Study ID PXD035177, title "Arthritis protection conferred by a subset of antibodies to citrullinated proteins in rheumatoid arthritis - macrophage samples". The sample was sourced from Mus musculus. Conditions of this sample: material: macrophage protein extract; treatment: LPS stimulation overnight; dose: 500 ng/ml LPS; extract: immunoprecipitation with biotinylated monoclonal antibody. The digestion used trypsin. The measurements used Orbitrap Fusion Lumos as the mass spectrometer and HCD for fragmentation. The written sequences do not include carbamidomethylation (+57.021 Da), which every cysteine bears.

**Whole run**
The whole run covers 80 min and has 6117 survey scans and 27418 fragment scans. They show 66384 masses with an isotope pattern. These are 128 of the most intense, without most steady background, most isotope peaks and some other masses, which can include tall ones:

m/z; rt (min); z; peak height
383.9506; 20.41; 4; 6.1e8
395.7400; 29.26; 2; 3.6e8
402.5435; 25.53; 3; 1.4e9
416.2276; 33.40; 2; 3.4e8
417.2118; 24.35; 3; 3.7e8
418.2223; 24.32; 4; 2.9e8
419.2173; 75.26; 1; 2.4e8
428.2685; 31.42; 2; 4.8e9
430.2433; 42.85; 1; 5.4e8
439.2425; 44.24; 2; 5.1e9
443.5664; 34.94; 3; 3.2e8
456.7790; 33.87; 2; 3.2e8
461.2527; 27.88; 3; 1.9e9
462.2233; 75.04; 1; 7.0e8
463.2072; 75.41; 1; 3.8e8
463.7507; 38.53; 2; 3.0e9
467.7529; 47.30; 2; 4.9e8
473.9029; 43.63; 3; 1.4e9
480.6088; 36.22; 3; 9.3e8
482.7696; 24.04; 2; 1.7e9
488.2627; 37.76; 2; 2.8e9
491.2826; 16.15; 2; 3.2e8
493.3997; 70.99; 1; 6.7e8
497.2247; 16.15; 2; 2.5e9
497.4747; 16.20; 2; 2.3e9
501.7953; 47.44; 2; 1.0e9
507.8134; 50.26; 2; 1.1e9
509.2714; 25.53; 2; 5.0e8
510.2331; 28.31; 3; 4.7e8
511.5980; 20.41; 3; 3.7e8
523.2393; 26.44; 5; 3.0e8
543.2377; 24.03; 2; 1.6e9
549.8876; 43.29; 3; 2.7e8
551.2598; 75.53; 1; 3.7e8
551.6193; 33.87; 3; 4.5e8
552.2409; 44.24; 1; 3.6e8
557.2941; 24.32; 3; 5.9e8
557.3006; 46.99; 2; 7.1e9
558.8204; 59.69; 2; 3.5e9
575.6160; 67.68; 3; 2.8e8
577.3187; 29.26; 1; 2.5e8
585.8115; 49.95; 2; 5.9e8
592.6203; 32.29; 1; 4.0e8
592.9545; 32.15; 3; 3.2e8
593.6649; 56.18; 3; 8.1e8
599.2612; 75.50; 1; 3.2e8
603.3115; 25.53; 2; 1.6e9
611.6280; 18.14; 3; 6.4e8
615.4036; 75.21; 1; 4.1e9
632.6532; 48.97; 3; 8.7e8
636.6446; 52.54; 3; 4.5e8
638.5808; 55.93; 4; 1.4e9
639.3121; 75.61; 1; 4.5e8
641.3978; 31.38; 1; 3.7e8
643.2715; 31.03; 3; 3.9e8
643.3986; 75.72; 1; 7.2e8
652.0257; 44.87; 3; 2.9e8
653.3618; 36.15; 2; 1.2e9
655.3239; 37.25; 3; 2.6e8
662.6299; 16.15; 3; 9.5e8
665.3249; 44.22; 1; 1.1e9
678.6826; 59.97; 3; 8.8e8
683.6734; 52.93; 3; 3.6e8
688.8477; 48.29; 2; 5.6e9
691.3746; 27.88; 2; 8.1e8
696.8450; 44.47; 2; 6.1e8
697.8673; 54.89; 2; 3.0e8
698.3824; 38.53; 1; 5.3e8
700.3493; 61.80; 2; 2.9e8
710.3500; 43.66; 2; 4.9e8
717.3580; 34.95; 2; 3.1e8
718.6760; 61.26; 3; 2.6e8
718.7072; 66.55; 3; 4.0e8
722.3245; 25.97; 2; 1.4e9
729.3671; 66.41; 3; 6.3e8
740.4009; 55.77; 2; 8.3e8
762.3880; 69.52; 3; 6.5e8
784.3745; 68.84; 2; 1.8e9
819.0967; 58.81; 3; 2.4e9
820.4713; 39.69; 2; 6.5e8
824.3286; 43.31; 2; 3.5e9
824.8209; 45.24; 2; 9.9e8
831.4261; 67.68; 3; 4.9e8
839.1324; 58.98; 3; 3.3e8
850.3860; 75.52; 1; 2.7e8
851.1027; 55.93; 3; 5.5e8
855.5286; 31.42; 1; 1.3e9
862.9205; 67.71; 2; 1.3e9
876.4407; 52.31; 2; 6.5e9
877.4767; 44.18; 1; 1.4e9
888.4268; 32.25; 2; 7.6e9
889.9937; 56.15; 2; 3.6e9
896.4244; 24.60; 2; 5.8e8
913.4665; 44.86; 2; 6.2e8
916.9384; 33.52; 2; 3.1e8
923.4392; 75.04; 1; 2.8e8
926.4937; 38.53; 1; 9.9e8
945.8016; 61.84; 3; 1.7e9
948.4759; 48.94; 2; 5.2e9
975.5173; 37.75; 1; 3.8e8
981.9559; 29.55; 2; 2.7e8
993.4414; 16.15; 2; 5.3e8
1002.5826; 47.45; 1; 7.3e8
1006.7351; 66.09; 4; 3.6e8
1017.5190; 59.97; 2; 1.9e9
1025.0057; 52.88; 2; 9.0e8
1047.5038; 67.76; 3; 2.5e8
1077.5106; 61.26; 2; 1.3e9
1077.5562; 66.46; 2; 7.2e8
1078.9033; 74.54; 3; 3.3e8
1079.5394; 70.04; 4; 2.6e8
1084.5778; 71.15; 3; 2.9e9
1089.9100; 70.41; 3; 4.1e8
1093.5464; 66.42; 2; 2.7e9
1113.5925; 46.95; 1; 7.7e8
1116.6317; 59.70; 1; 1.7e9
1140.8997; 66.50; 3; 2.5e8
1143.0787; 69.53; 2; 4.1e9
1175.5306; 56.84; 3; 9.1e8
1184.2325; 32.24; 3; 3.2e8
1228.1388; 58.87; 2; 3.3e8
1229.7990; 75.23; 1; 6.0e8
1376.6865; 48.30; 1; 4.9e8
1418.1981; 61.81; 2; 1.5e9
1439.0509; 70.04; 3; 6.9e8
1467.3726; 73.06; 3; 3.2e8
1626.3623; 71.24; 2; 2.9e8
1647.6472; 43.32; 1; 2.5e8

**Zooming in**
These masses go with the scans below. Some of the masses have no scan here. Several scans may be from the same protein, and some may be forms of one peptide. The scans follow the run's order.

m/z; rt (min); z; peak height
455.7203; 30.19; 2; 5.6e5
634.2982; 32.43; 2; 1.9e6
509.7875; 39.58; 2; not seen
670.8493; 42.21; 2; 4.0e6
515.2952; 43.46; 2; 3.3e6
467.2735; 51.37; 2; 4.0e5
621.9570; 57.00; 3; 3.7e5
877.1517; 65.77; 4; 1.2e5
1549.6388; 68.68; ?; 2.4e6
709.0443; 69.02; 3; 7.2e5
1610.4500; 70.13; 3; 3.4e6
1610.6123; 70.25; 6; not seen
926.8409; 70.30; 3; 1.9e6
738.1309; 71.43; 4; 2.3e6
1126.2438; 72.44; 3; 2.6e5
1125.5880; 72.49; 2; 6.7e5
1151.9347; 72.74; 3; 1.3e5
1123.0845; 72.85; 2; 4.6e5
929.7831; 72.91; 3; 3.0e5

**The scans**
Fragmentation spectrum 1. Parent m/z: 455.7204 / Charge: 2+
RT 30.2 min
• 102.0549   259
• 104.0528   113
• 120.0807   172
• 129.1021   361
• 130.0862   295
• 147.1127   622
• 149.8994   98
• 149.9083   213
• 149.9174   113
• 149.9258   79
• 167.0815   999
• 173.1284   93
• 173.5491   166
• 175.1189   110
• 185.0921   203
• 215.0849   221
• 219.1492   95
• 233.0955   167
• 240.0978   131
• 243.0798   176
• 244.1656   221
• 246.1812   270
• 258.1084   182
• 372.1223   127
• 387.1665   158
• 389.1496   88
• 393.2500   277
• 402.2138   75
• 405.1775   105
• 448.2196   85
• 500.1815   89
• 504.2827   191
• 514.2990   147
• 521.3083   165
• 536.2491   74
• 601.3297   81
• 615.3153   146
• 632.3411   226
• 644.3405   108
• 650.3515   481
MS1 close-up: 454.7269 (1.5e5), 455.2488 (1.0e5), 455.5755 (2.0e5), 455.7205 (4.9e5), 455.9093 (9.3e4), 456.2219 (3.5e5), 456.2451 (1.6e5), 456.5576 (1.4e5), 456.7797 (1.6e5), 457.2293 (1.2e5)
Top hit: EMEQFVK
Assignment confidence: near certain, 99%
Could also be: none
From: Testin (Tes, P47226)
Peak labels:
• 102.0549   259 "a_1"
• 104.0528   113 "Imm-M"
• 120.0807   172 "Imm-F"
• 129.1021   361 "y_1-H2O"
• 130.0862   295 "y_1-NH3"
• 147.1127   622 "y_1"
• 149.8994   98 "?"
• 149.9083   213 "?"
• 149.9174   113 "?"
• 149.9258   79 "?"
• 167.0815   999 "?"
• 173.1284   93 "?"
• 173.5491   166 "?"
• 175.1189   110 "?"
• 185.0921   203 "?"
• 215.0849   221 "?"
• 219.1492   95 "?"
• 233.0955   167 "a_2"
• 240.0978   131 "int. EQ-H2O"
• 243.0798   176 "b_2-H2O"
• 244.1656   221 "?"
• 246.1812   270 "y_2"
• 258.1084   182 "int. EQ"
• 372.1223   127 "b_3-H2O"
• 387.1665   158 "int. EQF-H2O"
• 389.1496   88 "int. MEQ"
• 393.2500   277 "y_3"
• 402.2138   75 "?"
• 405.1775   105 "int. EQF"
• 448.2196   85 "?"
• 500.1815   89 "b_4-H2O"
• 504.2827   191 "y_4-NH3"
• 514.2990   147 "?"
• 521.3083   165 "y_4"
• 536.2491   74 "?"
• 601.3297   81 "?"
• 615.3153   146 "?"
• 632.3411   226 "y_5-H2O"
• 644.3405   108 "?"
• 650.3515   481 "y_5"

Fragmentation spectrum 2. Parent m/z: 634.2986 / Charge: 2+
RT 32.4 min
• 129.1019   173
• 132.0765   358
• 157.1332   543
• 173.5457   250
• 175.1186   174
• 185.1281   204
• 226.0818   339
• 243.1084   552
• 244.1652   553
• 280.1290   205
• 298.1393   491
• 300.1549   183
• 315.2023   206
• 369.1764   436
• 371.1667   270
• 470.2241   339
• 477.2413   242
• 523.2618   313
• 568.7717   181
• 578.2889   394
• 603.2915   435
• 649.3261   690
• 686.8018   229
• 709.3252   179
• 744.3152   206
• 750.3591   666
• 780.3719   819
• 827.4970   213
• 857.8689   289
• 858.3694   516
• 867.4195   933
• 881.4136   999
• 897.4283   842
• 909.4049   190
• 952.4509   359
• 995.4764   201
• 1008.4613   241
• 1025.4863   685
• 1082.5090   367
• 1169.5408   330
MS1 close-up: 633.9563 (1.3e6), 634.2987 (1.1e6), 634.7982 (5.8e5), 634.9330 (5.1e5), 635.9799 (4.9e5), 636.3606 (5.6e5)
Top hit: NQQFFCQAPK
Assignment confidence: near certain, 99%
Could also be: none
From: Signal transducer and activator of transcription (Stat2, Q3UDU1)
Peak labels:
• 129.1019   173 "y_1-H2O"
• 132.0765   358 "?"
• 157.1332   543 "?"
• 173.5457   250 "?"
• 175.1186   174 "?"
• 185.1281   204 "?"
• 226.0818   339 "b_2-NH3"
• 243.1084   552 "b_2"
• 244.1652   553 "y_2"
• 280.1290   205 "?"
• 298.1393   491 "?"
• 300.1549   183 "?"
• 315.2023   206 "y_3"
• 369.1764   436 "?"
• 371.1667   270 "b_3"
• 470.2241   339 "?"
• 477.2413   242 "?"
• 523.2618   313 "?"
• 568.7717   181 "?"
• 578.2889   394 "?"
• 603.2915   435 "y_5"
• 649.3261   690 "?"
• 686.8018   229 "?"
• 709.3252   179 "?"
• 744.3152   206 "?"
• 750.3591   666 "y_6"
• 780.3719   819 "?"
• 827.4970   213 "?"
• 857.8689   289 "?"
• 858.3694   516 "?"
• 867.4195   933 "?"
• 881.4136   999 "?"
• 897.4283   842 "y_7"
• 909.4049   190 "?"
• 952.4509   359 "?"
• 995.4764   201 "?"
• 1008.4613   241 "y_8-NH3"
• 1025.4863   685 "y_8"
• 1082.5090   367 "?"
• 1169.5408   330 "?"

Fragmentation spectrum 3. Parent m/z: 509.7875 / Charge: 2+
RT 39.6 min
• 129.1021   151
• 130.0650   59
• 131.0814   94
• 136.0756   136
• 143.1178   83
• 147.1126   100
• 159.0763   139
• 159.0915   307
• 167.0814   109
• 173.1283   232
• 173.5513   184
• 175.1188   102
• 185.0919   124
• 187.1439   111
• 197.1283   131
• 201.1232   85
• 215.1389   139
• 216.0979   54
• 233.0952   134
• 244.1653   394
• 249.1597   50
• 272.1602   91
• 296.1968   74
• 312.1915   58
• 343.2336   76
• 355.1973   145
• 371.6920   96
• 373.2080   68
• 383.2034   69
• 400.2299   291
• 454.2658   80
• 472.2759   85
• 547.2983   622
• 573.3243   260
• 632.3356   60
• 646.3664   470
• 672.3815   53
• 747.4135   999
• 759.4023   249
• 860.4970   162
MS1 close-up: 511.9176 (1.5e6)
Top hit: SAITVFPQR
Assignment confidence: near certain, 99%
Could also be: none
From: Nitric oxide synthase, inducible (Nos2, P29477) (or a close relative)
Peak labels:
• 129.1021   151 "?"
• 130.0650   59 "?"
• 131.0814   94 "a_2"
• 136.0756   136 "?"
• 143.1178   83 "?"
• 147.1126   100 "?"
• 159.0763   139 "b_2"
• 159.0915   307 "?"
• 167.0814   109 "?"
• 173.1283   232 "int. TV-CO"
• 173.5513   184 "?"
• 175.1188   102 "y_1"
• 185.0919   124 "?"
• 187.1439   111 "int. IT-CO"
• 197.1283   131 "int. IT-H2O"
• 201.1232   85 "int. TV"
• 215.1389   139 "int. IT"
• 216.0979   54 "?"
• 233.0952   134 "?"
• 244.1653   394 "a_3"
• 249.1597   50 "?"
• 272.1602   91 "b_3"
• 296.1968   74 "?"
• 312.1915   58 "?"
• 343.2336   76 "?"
• 355.1973   145 "b_4-H2O"
• 371.6920   96 "?"
• 373.2080   68 "b_4"
• 383.2034   69 "y_3-NH3"
• 400.2299   291 "y_3"
• 454.2658   80 "b_5-H2O"
• 472.2759   85 "b_5"
• 547.2983   622 "y_4"
• 573.3243   260 "?"
• 632.3356   60 "?"
• 646.3664   470 "y_5"
• 672.3815   53 "?"
• 747.4135   999 "y_6"
• 759.4023   249 "?"
• 860.4970   162 "y_7"

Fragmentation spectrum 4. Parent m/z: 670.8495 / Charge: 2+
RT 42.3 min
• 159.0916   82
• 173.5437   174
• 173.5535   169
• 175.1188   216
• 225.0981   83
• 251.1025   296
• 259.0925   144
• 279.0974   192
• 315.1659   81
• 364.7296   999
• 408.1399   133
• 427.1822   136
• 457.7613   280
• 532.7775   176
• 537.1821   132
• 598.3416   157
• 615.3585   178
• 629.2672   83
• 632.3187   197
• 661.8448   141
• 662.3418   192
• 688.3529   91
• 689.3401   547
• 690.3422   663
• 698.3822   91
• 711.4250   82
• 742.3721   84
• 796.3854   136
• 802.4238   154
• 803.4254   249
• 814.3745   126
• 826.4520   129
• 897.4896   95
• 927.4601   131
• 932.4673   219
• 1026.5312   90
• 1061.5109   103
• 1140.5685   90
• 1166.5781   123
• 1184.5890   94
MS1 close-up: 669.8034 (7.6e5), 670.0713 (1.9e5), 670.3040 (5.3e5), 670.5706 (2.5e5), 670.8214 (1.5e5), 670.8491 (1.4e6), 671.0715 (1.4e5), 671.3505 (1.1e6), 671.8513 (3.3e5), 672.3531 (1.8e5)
Top hit: TVNVITTACFSK
Assignment confidence: likely, 75%
Could also be: none
From: Protein SDA1 homolog (Sdad1, Q80UZ2), if the peptide is right
Peak labels:
• 159.0916   82 "?"
• 173.5437   174 "?"
• 173.5535   169 "?"
• 175.1188   216 "?"
• 225.0981   83 "?"
• 251.1025   296 "?"
• 259.0925   144 "?"
• 279.0974   192 "?"
• 315.1659   81 "b_3"
• 364.7296   999 "?"
• 408.1399   133 "?"
• 427.1822   136 "?"
• 457.7613   280 "?"
• 532.7775   176 "?"
• 537.1821   132 "?"
• 598.3416   157 "?"
• 615.3585   178 "?"
• 629.2672   83 "?"
• 632.3187   197 "?"
• 661.8448   141 "parent-H2O++"
• 662.3418   192 "parent-H2O++ M+1"
• 688.3529   91 "?"
• 689.3401   547 "?"
• 690.3422   663 "?"
• 698.3822   91 "?"
• 711.4250   82 "?"
• 742.3721   84 "?"
• 796.3854   136 "?"
• 802.4238   154 "?"
• 803.4254   249 "?"
• 814.3745   126 "y_7"
• 826.4520   129 "?"
• 897.4896   95 "?"
• 927.4601   131 "y_8"
• 932.4673   219 "?"
• 1026.5312   90 "y_9"
• 1061.5109   103 "?"
• 1140.5685   90 "y_10"
• 1166.5781   123 "?"
• 1184.5890   94 "?"

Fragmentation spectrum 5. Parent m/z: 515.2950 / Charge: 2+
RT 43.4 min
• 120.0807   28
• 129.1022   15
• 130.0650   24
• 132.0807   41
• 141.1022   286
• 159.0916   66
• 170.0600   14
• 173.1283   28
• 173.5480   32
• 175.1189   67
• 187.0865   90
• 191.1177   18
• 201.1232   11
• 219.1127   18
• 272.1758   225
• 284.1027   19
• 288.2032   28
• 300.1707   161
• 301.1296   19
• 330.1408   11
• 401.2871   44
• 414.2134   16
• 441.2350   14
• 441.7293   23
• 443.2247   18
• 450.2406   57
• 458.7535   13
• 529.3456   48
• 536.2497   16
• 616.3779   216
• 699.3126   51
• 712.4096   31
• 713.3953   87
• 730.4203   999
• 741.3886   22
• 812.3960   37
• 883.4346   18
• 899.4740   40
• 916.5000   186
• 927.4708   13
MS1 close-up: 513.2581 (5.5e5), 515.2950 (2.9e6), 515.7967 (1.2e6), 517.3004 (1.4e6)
Top hit: LWNSQLIR
Assignment confidence: very likely, 95%
Could also be: none
From: Nitric oxide synthase, inducible (Nos2, P29477) (or a close relative)
Peak labels:
• 120.0807   28 "?"
• 129.1022   15 "?"
• 130.0650   24 "?"
• 132.0807   41 "?"
• 141.1022   286 "?"
• 159.0916   66 "Imm-W"
• 170.0600   14 "?"
• 173.1283   28 "?"
• 173.5480   32 "?"
• 175.1189   67 "y_1"
• 187.0865   90 "?"
• 191.1177   18 "?"
• 201.1232   11 "?"
• 219.1127   18 "?"
• 272.1758   225 "a_2"
• 284.1027   19 "?"
• 288.2032   28 "y_2"
• 300.1707   161 "b_2"
• 301.1296   19 "int. WN"
• 330.1408   11 "int. NSQ"
• 401.2871   44 "y_3"
• 414.2134   16 "b_3"
• 441.2350   14 "?"
• 441.7293   23 "?"
• 443.2247   18 "int. NSQL"
• 450.2406   57 "y_7-NH3++"
• 458.7535   13 "y_7++"
• 529.3456   48 "y_4"
• 536.2497   16 "?"
• 616.3779   216 "y_5"
• 699.3126   51 "?"
• 712.4096   31 "y_6-H2O"
• 713.3953   87 "y_6-NH3"
• 730.4203   999 "y_6"
• 741.3886   22 "?"
• 812.3960   37 "?"
• 883.4346   18 "?"
• 899.4740   40 "y_7-NH3"
• 916.5000   186 "y_7"
• 927.4708   13 "?"

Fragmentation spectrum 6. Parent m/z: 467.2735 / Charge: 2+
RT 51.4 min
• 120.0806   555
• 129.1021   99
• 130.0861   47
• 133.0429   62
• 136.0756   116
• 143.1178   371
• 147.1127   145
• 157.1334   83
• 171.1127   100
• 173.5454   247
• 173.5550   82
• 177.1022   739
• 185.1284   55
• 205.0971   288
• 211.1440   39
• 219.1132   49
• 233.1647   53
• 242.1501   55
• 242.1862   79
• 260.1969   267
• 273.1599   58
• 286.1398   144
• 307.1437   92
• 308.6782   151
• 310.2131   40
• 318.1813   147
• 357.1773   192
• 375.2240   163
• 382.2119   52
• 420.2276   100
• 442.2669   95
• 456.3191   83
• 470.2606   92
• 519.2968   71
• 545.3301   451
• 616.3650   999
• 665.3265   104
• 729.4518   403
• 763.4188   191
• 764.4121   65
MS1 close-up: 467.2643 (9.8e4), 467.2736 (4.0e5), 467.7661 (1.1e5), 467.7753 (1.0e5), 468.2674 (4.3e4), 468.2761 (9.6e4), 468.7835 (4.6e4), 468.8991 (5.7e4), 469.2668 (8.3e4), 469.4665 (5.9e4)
Top hit: GFIAGIDLK
Assignment confidence: near certain, 99%
Could also be: none
From: Probable ATP-dependent RNA helicase DDX23 (Ddx23, D3Z0M9)
Peak labels:
• 120.0806   555 "Imm-F"
• 129.1021   99 "y_1-H2O"
• 130.0861   47 "y_1-NH3"
• 133.0429   62 "?"
• 136.0756   116 "?"
• 143.1178   371 "int. GI-CO"
• 147.1127   145 "y_1"
• 157.1334   83 "int. IA-CO"
• 171.1127   100 "int. GI"
• 173.5454   247 "?"
• 173.5550   82 "?"
• 177.1022   739 "a_2"
• 185.1284   55 "int. IA"
• 205.0971   288 "b_2"
• 211.1440   39 "?"
• 219.1132   49 "?"
• 233.1647   53 "?"
• 242.1501   55 "int. IAG"
• 242.1862   79 "y_2-H2O"
• 260.1969   267 "y_2"
• 273.1599   58 "?"
• 286.1398   144 "int. GID"
• 307.1437   92 "?"
• 308.6782   151 "?"
• 310.2131   40 "?"
• 318.1813   147 "b_3"
• 357.1773   192 "int. AGID"
• 375.2240   163 "y_3"
• 382.2119   52 "?"
• 420.2276   100 "?"
• 442.2669   95 "?"
• 456.3191   83 "?"
• 470.2606   92 "?"
• 519.2968   71 "?"
• 545.3301   451 "y_5"
• 616.3650   999 "y_6"
• 665.3265   104 "?"
• 729.4518   403 "y_7"
• 763.4188   191 "?"
• 764.4121   65 "?"

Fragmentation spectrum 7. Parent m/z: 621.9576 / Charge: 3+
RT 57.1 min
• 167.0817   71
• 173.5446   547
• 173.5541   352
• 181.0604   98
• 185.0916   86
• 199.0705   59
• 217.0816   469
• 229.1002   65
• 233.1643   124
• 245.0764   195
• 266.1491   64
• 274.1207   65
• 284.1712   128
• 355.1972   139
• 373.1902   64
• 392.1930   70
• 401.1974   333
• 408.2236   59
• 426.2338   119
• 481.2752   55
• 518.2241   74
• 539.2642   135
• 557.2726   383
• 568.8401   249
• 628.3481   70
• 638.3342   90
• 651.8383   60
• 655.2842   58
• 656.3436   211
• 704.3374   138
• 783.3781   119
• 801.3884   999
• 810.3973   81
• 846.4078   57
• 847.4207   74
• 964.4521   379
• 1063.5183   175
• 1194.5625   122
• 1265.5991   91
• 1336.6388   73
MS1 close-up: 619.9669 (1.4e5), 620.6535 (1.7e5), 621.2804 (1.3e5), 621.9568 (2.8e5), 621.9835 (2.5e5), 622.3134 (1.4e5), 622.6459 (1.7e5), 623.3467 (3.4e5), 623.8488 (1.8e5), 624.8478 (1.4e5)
Top hit: DEPSVAAMVYPFTGDHK
Assignment confidence: near certain, 99%
Could also be: none
From: ATP-citrate synthase (Acly, Q91V92)
Peak labels:
• 167.0817   71 "int. PS-H2O"
• 173.5446   547 "?"
• 173.5541   352 "?"
• 181.0604   98 "?"
• 185.0916   86 "int. PS"
• 199.0705   59 "?"
• 217.0816   469 "a_2"
• 229.1002   65 "?"
• 233.1643   124 "?"
• 245.0764   195 "b_2"
• 266.1491   64 "?"
• 274.1207   65 "int. AAM"
• 284.1712   128 "y_2"
• 355.1972   139 "int. PSVA"
• 373.1902   64 "int. VAAM"
• 392.1930   70 "y_7-H2O++"
• 401.1974   333 "y_7++"
• 408.2236   59 "?"
• 426.2338   119 "int. PSVAA"
• 481.2752   55 "?"
• 518.2241   74 "int. PFTGD"
• 539.2642   135 "?"
• 557.2726   383 "y_5"
• 568.8401   249 "?"
• 628.3481   70 "?"
• 638.3342   90 "?"
• 651.8383   60 "?"
• 655.2842   58 "int. PFTGDH"
• 656.3436   211 "?"
• 704.3374   138 "y_6"
• 783.3781   119 "y_7-H2O"
• 801.3884   999 "y_7"
• 810.3973   81 "y_15++"
• 846.4078   57 "?"
• 847.4207   74 "?"
• 964.4521   379 "y_8"
• 1063.5183   175 "y_9"
• 1194.5625   122 "y_10"
• 1265.5991   91 "y_11"
• 1336.6388   73 "y_12"

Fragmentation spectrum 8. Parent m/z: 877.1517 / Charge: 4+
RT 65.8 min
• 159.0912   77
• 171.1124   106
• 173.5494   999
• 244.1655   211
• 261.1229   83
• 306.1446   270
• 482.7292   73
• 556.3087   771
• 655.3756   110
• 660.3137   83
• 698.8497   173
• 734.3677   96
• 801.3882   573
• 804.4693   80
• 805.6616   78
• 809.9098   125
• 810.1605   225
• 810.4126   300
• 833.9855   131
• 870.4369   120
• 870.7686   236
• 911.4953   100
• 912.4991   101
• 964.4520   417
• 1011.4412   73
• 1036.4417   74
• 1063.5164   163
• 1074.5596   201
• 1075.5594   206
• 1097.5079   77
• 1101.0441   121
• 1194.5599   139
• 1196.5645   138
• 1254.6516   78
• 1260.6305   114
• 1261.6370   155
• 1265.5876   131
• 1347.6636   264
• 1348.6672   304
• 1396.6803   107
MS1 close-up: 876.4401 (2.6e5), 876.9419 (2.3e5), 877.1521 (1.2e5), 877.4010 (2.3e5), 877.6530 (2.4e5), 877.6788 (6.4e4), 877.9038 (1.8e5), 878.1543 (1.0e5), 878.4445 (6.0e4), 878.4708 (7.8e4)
Against scan 7, the neutral mass is about 1641.73 Da heavier. Recurring here: scan 7's y_7, y_8, y_9, y_10 and y_11.
Top hit: AVQGMLDFDYVCSRDEPSVAAMVYPFTGDHK
Assignment confidence: toss-up, 60%
Could also be: none
From: ATP-citrate synthase (Acly, Q91V92), if the peptide is right
Peak labels:
• 159.0912   77 "?"
• 171.1124   106 "b_2"
• 173.5494   999 "?"
• 244.1655   211 "?"
• 261.1229   83 "?"
• 306.1446   270 "int. FTG"
• 482.7292   73 "y_8++"
• 556.3087   771 "?"
• 655.3756   110 "?"
• 660.3137   83 "y_12-NH3++"
• 698.8497   173 "?"
• 734.3677   96 "?"
• 801.3882   573 "y_7"
• 804.4693   80 "?"
• 805.6616   78 "?"
• 809.9098   125 "?"
• 810.1605   225 "?"
• 810.4126   300 "?"
• 833.9855   131 "?"
• 870.4369   120 "?"
• 870.7686   236 "?"
• 911.4953   100 "?"
• 912.4991   101 "?"
• 964.4520   417 "y_8"
• 1011.4412   73 "?"
• 1036.4417   74 "?"
• 1063.5164   163 "y_9"
• 1074.5596   201 "?"
• 1075.5594   206 "?"
• 1097.5079   77 "?"
• 1101.0441   121 "?"
• 1194.5599   139 "y_10"
• 1196.5645   138 "?"
• 1254.6516   78 "?"
• 1260.6305   114 "?"
• 1261.6370   155 "?"
• 1265.5876   131 "y_11"
• 1347.6636   264 "?"
• 1348.6672   304 "?"
• 1396.6803   107 "?"

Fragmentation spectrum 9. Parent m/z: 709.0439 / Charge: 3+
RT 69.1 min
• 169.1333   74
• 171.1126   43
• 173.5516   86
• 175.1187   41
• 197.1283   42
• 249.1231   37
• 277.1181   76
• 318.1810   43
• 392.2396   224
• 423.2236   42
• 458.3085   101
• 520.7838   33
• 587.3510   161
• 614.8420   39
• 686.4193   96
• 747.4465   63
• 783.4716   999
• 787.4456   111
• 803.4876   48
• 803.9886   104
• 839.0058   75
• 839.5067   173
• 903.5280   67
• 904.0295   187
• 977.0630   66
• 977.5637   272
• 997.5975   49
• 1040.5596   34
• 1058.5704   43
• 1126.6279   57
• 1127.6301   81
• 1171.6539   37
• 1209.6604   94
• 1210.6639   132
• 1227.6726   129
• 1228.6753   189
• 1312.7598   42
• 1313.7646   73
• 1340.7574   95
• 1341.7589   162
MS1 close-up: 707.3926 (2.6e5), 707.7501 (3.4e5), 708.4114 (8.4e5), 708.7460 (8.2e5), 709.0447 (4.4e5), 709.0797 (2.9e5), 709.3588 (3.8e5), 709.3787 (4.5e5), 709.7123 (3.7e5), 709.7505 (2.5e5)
Top hit: SNFELLEKEVGLDLFFPK
Assignment confidence: toss-up, 60%
Could also be: LQNAASATALVSRTGRHSER [long shot, 15%]
From: Protein-tyrosine kinase 2-beta (Ptk2b, Q9QVP9), if the peptide is right
Peak labels for the leading candidate: nothing assigned
Probable co-eluting peptide: GIFEALRPLETLPVEGLIR, 3+, precursor 708.41. Ions: 171.11 [b_2], 175.12 [y_1], 318.18 [b_3], 458.31 [y_4], 587.35 [y_5], 686.42 [y_6], 783.47 [y_7], 787.45 [b_7], 997.60 [y_9], 1126.63 [b_10], 1227.67 [b_11], 1340.76 [b_12]

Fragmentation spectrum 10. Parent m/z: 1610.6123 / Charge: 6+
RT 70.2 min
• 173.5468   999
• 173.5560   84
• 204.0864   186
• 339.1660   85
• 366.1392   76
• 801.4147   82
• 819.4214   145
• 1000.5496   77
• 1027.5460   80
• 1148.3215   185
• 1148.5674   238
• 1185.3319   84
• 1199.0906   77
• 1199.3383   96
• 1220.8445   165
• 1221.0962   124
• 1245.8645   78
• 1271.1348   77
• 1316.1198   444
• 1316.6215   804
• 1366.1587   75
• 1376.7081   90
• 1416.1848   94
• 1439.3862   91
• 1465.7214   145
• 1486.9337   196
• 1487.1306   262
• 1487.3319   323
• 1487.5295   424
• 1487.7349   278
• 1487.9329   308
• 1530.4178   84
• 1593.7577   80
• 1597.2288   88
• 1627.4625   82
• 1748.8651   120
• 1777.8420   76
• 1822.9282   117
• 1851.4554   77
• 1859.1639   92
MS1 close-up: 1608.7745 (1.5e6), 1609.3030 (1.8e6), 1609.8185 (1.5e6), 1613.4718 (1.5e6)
Top hit: no peptide assigned

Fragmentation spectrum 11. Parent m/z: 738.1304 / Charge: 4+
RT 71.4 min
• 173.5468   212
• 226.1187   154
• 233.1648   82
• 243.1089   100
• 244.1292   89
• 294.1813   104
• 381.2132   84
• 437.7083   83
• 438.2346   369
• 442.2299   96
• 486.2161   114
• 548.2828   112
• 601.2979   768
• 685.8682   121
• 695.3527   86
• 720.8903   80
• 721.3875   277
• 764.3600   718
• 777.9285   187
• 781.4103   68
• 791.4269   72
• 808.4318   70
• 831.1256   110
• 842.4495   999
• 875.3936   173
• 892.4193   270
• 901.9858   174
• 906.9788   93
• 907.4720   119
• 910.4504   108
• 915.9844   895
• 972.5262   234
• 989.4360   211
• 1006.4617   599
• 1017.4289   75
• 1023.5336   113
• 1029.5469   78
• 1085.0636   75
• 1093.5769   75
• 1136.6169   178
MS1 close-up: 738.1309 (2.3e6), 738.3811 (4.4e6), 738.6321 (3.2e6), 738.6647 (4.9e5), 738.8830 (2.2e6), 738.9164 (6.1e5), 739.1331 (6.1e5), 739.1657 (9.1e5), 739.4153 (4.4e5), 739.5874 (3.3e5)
Top hit: DKPTPLEELLPHAIEFINQYYGSFK
Assignment confidence: near certain, 98%
Could also be: none
From: Nitric oxide synthase, inducible (Nos2, P29477)
Peak labels:
• 173.5468   212 "?"
• 226.1187   154 "b_2-H2O"
• 233.1648   82 "?"
• 243.1089   100 "int. NQ"
• 244.1292   89 "b_2"
• 294.1813   104 "y_2"
• 381.2132   84 "y_3"
• 437.7083   83 "y_7-H2O++"
• 438.2346   369 "y_4"
• 442.2299   96 "b_4"
• 486.2161   114 "?"
• 548.2828   112 "int. PHAIE"
• 601.2979   768 "y_5"
• 685.8682   121 "b_12++"
• 695.3527   86 "int. PHAIEF"
• 720.8903   80 "?"
• 721.3875   277 "b_13++"
• 764.3600   718 "y_6"
• 777.9285   187 "b_14++"
• 781.4103   68 "b_7"
• 791.4269   72 "?"
• 808.4318   70 "?"
• 831.1256   110 "?"
• 842.4495   999 "b_15++"
• 875.3936   173 "y_7-NH3"
• 892.4193   270 "y_7"
• 901.9858   174 "?"
• 906.9788   93 "b_16-H2O++"
• 907.4720   119 "b_16-NH3++"
• 910.4504   108 "b_8"
• 915.9844   895 "b_16++"
• 972.5262   234 "b_17++"
• 989.4360   211 "y_8-NH3"
• 1006.4617   599 "y_8"
• 1017.4289   75 "?"
• 1023.5336   113 "b_9"
• 1029.5469   78 "b_18++"
• 1085.0636   75 "?"
• 1093.5769   75 "b_19++"
• 1136.6169   178 "b_10"

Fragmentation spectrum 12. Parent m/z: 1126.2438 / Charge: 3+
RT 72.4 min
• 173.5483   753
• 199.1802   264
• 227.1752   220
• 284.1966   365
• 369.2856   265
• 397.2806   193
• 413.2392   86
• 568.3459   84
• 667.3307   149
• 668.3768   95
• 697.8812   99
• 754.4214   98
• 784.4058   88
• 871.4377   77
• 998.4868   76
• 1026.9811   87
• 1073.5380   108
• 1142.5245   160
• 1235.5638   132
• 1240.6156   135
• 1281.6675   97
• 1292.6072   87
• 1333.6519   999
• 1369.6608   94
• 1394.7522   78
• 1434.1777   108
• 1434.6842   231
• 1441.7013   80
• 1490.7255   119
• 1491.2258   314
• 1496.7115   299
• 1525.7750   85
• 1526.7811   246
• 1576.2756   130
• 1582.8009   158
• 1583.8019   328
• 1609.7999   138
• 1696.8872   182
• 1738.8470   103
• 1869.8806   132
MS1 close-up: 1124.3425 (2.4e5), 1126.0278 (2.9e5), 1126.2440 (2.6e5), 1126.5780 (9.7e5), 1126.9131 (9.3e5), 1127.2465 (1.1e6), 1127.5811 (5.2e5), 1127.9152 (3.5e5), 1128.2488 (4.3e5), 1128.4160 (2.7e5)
Top hit: LIGIIEEEPTWIIMELYPYGELGHYLER
Assignment confidence: near certain, 99%
Could also be: none
From: Protein-tyrosine kinase 2-beta (Ptk2b, Q9QVP9)
Peak labels:
• 173.5483   753 "?"
• 199.1802   264 "a_2"
• 227.1752   220 "b_2"
• 284.1966   365 "b_3"
• 369.2856   265 "a_4"
• 397.2806   193 "b_4"
• 413.2392   86 "int. GIIE"
• 568.3459   84 "?"
• 667.3307   149 "y_11++"
• 668.3768   95 "?"
• 697.8812   99 "?"
• 754.4214   98 "?"
• 784.4058   88 "?"
• 871.4377   77 "?"
• 998.4868   76 "?"
• 1026.9811   87 "?"
• 1073.5380   108 "y_9"
• 1142.5245   160 "?"
• 1235.5638   132 "?"
• 1240.6156   135 "y_20++"
• 1281.6675   97 "b_11"
• 1292.6072   87 "?"
• 1333.6519   999 "y_11"
• 1369.6608   94 "y_22++"
• 1394.7522   78 "b_12"
• 1434.1777   108 "y_23++"
• 1434.6842   231 "y_23++ M+1"
• 1441.7013   80 "?"
• 1490.7255   119 "y_24++"
• 1491.2258   314 "y_24++ M+1"
• 1496.7115   299 "y_12"
• 1525.7750   85 "?"
• 1526.7811   246 "?"
• 1576.2756   130 "?"
• 1582.8009   158 "?"
• 1583.8019   328 "?"
• 1609.7999   138 "y_13"
• 1696.8872   182 "?"
• 1738.8470   103 "y_14"
• 1869.8806   132 "y_15"

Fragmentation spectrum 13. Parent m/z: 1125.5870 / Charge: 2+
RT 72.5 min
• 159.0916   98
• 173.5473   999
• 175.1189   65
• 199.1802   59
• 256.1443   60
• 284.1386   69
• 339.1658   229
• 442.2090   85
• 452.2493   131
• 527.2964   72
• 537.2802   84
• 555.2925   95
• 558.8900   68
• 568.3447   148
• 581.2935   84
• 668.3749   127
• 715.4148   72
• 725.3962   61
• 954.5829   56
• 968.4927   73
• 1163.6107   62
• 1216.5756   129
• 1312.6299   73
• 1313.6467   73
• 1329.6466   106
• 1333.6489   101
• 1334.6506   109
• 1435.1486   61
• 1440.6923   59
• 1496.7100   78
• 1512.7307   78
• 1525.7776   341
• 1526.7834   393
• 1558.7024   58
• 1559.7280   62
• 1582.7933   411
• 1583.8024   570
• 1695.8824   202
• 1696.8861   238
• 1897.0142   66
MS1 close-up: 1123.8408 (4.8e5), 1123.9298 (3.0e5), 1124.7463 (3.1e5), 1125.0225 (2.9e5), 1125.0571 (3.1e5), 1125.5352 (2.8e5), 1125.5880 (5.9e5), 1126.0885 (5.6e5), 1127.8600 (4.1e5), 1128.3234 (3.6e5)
Top hit: APWSLLGPVLSWQFSSYVGR
Assignment confidence: very likely, 90%
Could also be: none
From: Signal transducer and activator of transcription (Stat2, Q3UDU1)
Peak labels:
• 159.0916   98 "Imm-W"
• 173.5473   999 "?"
• 175.1189   65 "y_1"
• 199.1802   59 "?"
• 256.1443   60 "?"
• 284.1386   69 "?"
• 339.1658   229 "?"
• 442.2090   85 "b_4"
• 452.2493   131 "?"
• 527.2964   72 "a_5"
• 537.2802   84 "b_5-H2O"
• 555.2925   95 "b_5"
• 558.8900   68 "?"
• 568.3447   148 "?"
• 581.2935   84 "?"
• 668.3749   127 "b_6"
• 715.4148   72 "?"
• 725.3962   61 "b_7"
• 954.5829   56 "?"
• 968.4927   73 "?"
• 1163.6107   62 "?"
• 1216.5756   129 "y_10"
• 1312.6299   73 "y_11-NH3"
• 1313.6467   73 "?"
• 1329.6466   106 "y_11"
• 1333.6489   101 "?"
• 1334.6506   109 "?"
• 1435.1486   61 "?"
• 1440.6923   59 "?"
• 1496.7100   78 "?"
• 1512.7307   78 "?"
• 1525.7776   341 "y_13"
• 1526.7834   393 "y_13 M+1"
• 1558.7024   58 "?"
• 1559.7280   62 "?"
• 1582.7933   411 "y_14"
• 1583.8024   570 "y_14 M+1"
• 1695.8824   202 "y_15"
• 1696.8861   238 "y_15 M+1"
• 1897.0142   66 "?"

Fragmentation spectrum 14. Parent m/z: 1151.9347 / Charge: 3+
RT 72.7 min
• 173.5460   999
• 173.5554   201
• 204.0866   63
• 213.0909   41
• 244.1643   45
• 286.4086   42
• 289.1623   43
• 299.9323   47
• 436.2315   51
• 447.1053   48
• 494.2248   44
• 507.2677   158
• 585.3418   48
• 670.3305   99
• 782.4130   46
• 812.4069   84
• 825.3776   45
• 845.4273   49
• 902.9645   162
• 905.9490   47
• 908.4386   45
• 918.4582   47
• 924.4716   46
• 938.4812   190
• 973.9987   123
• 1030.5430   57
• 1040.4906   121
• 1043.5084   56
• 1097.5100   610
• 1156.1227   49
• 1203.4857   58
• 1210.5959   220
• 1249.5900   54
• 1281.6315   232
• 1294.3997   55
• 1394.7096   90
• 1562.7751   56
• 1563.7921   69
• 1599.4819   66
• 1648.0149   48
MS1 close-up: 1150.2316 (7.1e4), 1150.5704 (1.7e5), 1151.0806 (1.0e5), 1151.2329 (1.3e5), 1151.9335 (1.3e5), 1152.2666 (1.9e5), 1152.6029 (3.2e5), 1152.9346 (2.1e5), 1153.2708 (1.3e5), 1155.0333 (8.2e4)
Top hit: VLCLVEMSEKPYILEAALIALGNNAAYAFNR
Assignment confidence: near certain, 99%
Could also be: none
From: Armadillo repeat-containing X-linked protein 3 (Armcx3, Q8BHS6)
Peak labels:
• 173.5460   999 "?"
• 173.5554   201 "?"
• 204.0866   63 "?"
• 213.0909   41 "?"
• 244.1643   45 "?"
• 286.4086   42 "?"
• 289.1623   43 "y_2"
• 299.9323   47 "?"
• 436.2315   51 "y_3"
• 447.1053   48 "?"
• 494.2248   44 "?"
• 507.2677   158 "y_4"
• 585.3418   48 "b_5"
• 670.3305   99 "y_5"
• 782.4130   46 "?"
• 812.4069   84 "y_7"
• 825.3776   45 "?"
• 845.4273   49 "b_7"
• 902.9645   162 "b_15++"
• 905.9490   47 "?"
• 908.4386   45 "?"
• 918.4582   47 "?"
• 924.4716   46 "?"
• 938.4812   190 "b_16++"
• 973.9987   123 "b_17++"
• 1030.5430   57 "b_18++"
• 1040.4906   121 "y_9"
• 1043.5084   56 "?"
• 1097.5100   610 "y_10"
• 1156.1227   49 "?"
• 1203.4857   58 "?"
• 1210.5959   220 "y_11"
• 1249.5900   54 "?"
• 1281.6315   232 "y_12"
• 1294.3997   55 "?"
• 1394.7096   90 "y_13"
• 1562.7751   56 "?"
• 1563.7921   69 "?"
• 1599.4819   66 "?"
• 1648.0149   48 "?"

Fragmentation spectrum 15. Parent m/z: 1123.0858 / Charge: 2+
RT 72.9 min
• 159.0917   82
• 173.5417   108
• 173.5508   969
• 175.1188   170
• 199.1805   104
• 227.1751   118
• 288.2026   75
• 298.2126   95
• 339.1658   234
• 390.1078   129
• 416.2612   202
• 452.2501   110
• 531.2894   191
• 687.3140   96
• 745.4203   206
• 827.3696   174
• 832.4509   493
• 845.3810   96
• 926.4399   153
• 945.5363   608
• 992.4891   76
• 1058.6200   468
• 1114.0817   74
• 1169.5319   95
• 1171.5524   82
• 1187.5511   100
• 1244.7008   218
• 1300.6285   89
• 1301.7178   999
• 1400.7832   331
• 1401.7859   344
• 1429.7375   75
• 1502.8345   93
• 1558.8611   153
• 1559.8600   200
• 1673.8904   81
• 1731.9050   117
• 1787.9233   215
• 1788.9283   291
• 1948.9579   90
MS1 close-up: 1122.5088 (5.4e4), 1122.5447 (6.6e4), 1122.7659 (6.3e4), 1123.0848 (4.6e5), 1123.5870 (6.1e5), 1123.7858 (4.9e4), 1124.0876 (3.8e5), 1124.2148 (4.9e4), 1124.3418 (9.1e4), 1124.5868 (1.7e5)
Top hit: ILACGGDGTVGWILSTLDQLR
Assignment confidence: near certain, 99%
Could also be: none
From: Diacylglycerol kinase zeta (Dgkz, Q80UP3)
Peak labels:
• 159.0917   82 "Imm-W"
• 173.5417   108 "?"
• 173.5508   969 "?"
• 175.1188   170 "y_1"
• 199.1805   104 "a_2"
• 227.1751   118 "b_2"
• 288.2026   75 "y_2"
• 298.2126   95 "b_3"
• 339.1658   234 "?"
• 390.1078   129 "int. CGGD"
• 416.2612   202 "y_3"
• 452.2501   110 "?"
• 531.2894   191 "y_4"
• 687.3140   96 "b_7"
• 745.4203   206 "y_6"
• 827.3696   174 "b_9-H2O"
• 832.4509   493 "y_7"
• 845.3810   96 "b_9"
• 926.4399   153 "b_10-H2O"
• 945.5363   608 "y_8"
• 992.4891   76 "?"
• 1058.6200   468 "y_9"
• 1114.0817   74 "parent-H2O++"
• 1169.5319   95 "b_12-H2O"
• 1171.5524   82 "?"
• 1187.5511   100 "b_12"
• 1244.7008   218 "y_10"
• 1300.6285   89 "b_13"
• 1301.7178   999 "y_11"
• 1400.7832   331 "y_12"
• 1401.7859   344 "y_12 M+1"
• 1429.7375   75 "?"
• 1502.8345   93 "?"
• 1558.8611   153 "y_14"
• 1559.8600   200 "y_14 M+1"
• 1673.8904   81 "y_15"
• 1731.9050   117 "?"
• 1787.9233   215 "y_17"
• 1788.9283   291 "y_17 M+1"
• 1948.9579   90 "?"

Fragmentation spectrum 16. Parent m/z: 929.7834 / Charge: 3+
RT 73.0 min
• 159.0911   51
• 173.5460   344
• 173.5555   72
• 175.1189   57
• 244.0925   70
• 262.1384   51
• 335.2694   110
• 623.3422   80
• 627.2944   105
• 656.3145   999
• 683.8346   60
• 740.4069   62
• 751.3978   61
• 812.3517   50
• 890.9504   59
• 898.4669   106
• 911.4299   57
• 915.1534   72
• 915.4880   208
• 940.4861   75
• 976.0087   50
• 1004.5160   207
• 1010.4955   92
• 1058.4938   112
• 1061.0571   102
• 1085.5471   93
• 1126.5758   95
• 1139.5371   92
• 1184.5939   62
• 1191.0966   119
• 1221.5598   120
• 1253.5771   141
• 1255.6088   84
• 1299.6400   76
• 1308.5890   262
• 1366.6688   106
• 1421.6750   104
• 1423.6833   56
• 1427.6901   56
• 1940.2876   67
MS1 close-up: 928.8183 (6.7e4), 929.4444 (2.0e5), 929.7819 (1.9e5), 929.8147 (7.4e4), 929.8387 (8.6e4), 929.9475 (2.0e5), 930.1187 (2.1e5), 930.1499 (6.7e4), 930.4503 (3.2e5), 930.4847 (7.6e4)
Top hit: LLDSMHDVVENLLSYCFQTFLDK
Assignment confidence: near certain, 99%
Could also be: none
From: Glucocorticoid receptor (Nr3c1, P06537)
Peak labels:
• 159.0911   51 "?"
• 173.5460   344 "?"
• 173.5555   72 "?"
• 175.1189   57 "?"
• 244.0925   70 "?"
• 262.1384   51 "y_2"
• 335.2694   110 "?"
• 623.3422   80 "y_5"
• 627.2944   105 "b_11++"
• 656.3145   999 "?"
• 683.8346   60 "b_12++"
• 740.4069   62 "?"
• 751.3978   61 "y_6"
• 812.3517   50 "b_7"
• 890.9504   59 "?"
• 898.4669   106 "y_7"
• 911.4299   57 "b_8"
• 915.1534   72 "?"
• 915.4880   208 "?"
• 940.4861   75 "?"
• 976.0087   50 "?"
• 1004.5160   207 "?"
• 1010.4955   92 "b_9"
• 1058.4938   112 "y_8"
• 1061.0571   102 "?"
• 1085.5471   93 "?"
• 1126.5758   95 "?"
• 1139.5371   92 "b_10"
• 1184.5939   62 "?"
• 1191.0966   119 "?"
• 1221.5598   120 "y_9"
• 1253.5771   141 "b_11"
• 1255.6088   84 "?"
• 1299.6400   76 "?"
• 1308.5890   262 "y_10"
• 1366.6688   106 "b_12"
• 1421.6750   104 "y_11"
• 1423.6833   56 "?"
• 1427.6901   56 "?"
• 1940.2876   67 "?"

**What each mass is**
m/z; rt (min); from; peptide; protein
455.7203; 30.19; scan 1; EMEQFVK; Tes
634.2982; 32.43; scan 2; NQQFFCQAPK; Stat2
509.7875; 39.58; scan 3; SAITVFPQR; Nos2 (or a close relative)
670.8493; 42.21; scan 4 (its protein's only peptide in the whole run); TVNVITTACFSK (uncertain); Sdad1, if the peptide is right (rests on one peptide)
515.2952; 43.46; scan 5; LWNSQLIR; Nos2 (or a close relative)
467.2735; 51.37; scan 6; GFIAGIDLK; Ddx23
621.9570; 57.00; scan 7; DEPSVAAMVYPFTGDHK; Acly
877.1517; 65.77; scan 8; AVQGMLDFDYVCSRDEPSVAAMVYPFTGDHK (uncertain); Acly, if the peptide is right
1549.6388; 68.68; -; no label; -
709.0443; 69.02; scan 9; SNFELLEKEVGLDLFFPK (uncertain); Ptk2b, if the peptide is right
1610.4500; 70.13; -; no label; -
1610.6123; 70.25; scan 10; no label; -
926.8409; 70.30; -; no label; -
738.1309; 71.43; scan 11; DKPTPLEELLPHAIEFINQYYGSFK; Nos2
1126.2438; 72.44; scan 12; LIGIIEEEPTWIIMELYPYGELGHYLER; Ptk2b
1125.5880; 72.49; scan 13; APWSLLGPVLSWQFSSYVGR; Stat2
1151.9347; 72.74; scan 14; VLCLVEMSEKPYILEAALIALGNNAAYAFNR; Armcx3
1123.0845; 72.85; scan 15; ILACGGDGTVGWILSTLDQLR; Dgkz
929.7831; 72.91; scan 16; LLDSMHDVVENLLSYCFQTFLDK; Nr3c1

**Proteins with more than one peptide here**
- Scans 2 and 13: 2 peptides of Signal transducer and activator of transcription (Stat2, Q3UDU1). These scans cover residues 479-508 of its 931 residues.
- Scans 3, 5 and 11: 3 peptides of Nitric oxide synthase, inducible (Nos2, P29477). These scans cover residues 125-149, 236-244 and 253-260 of its 1144 residues. 2 of the peptides could also come from a close relative.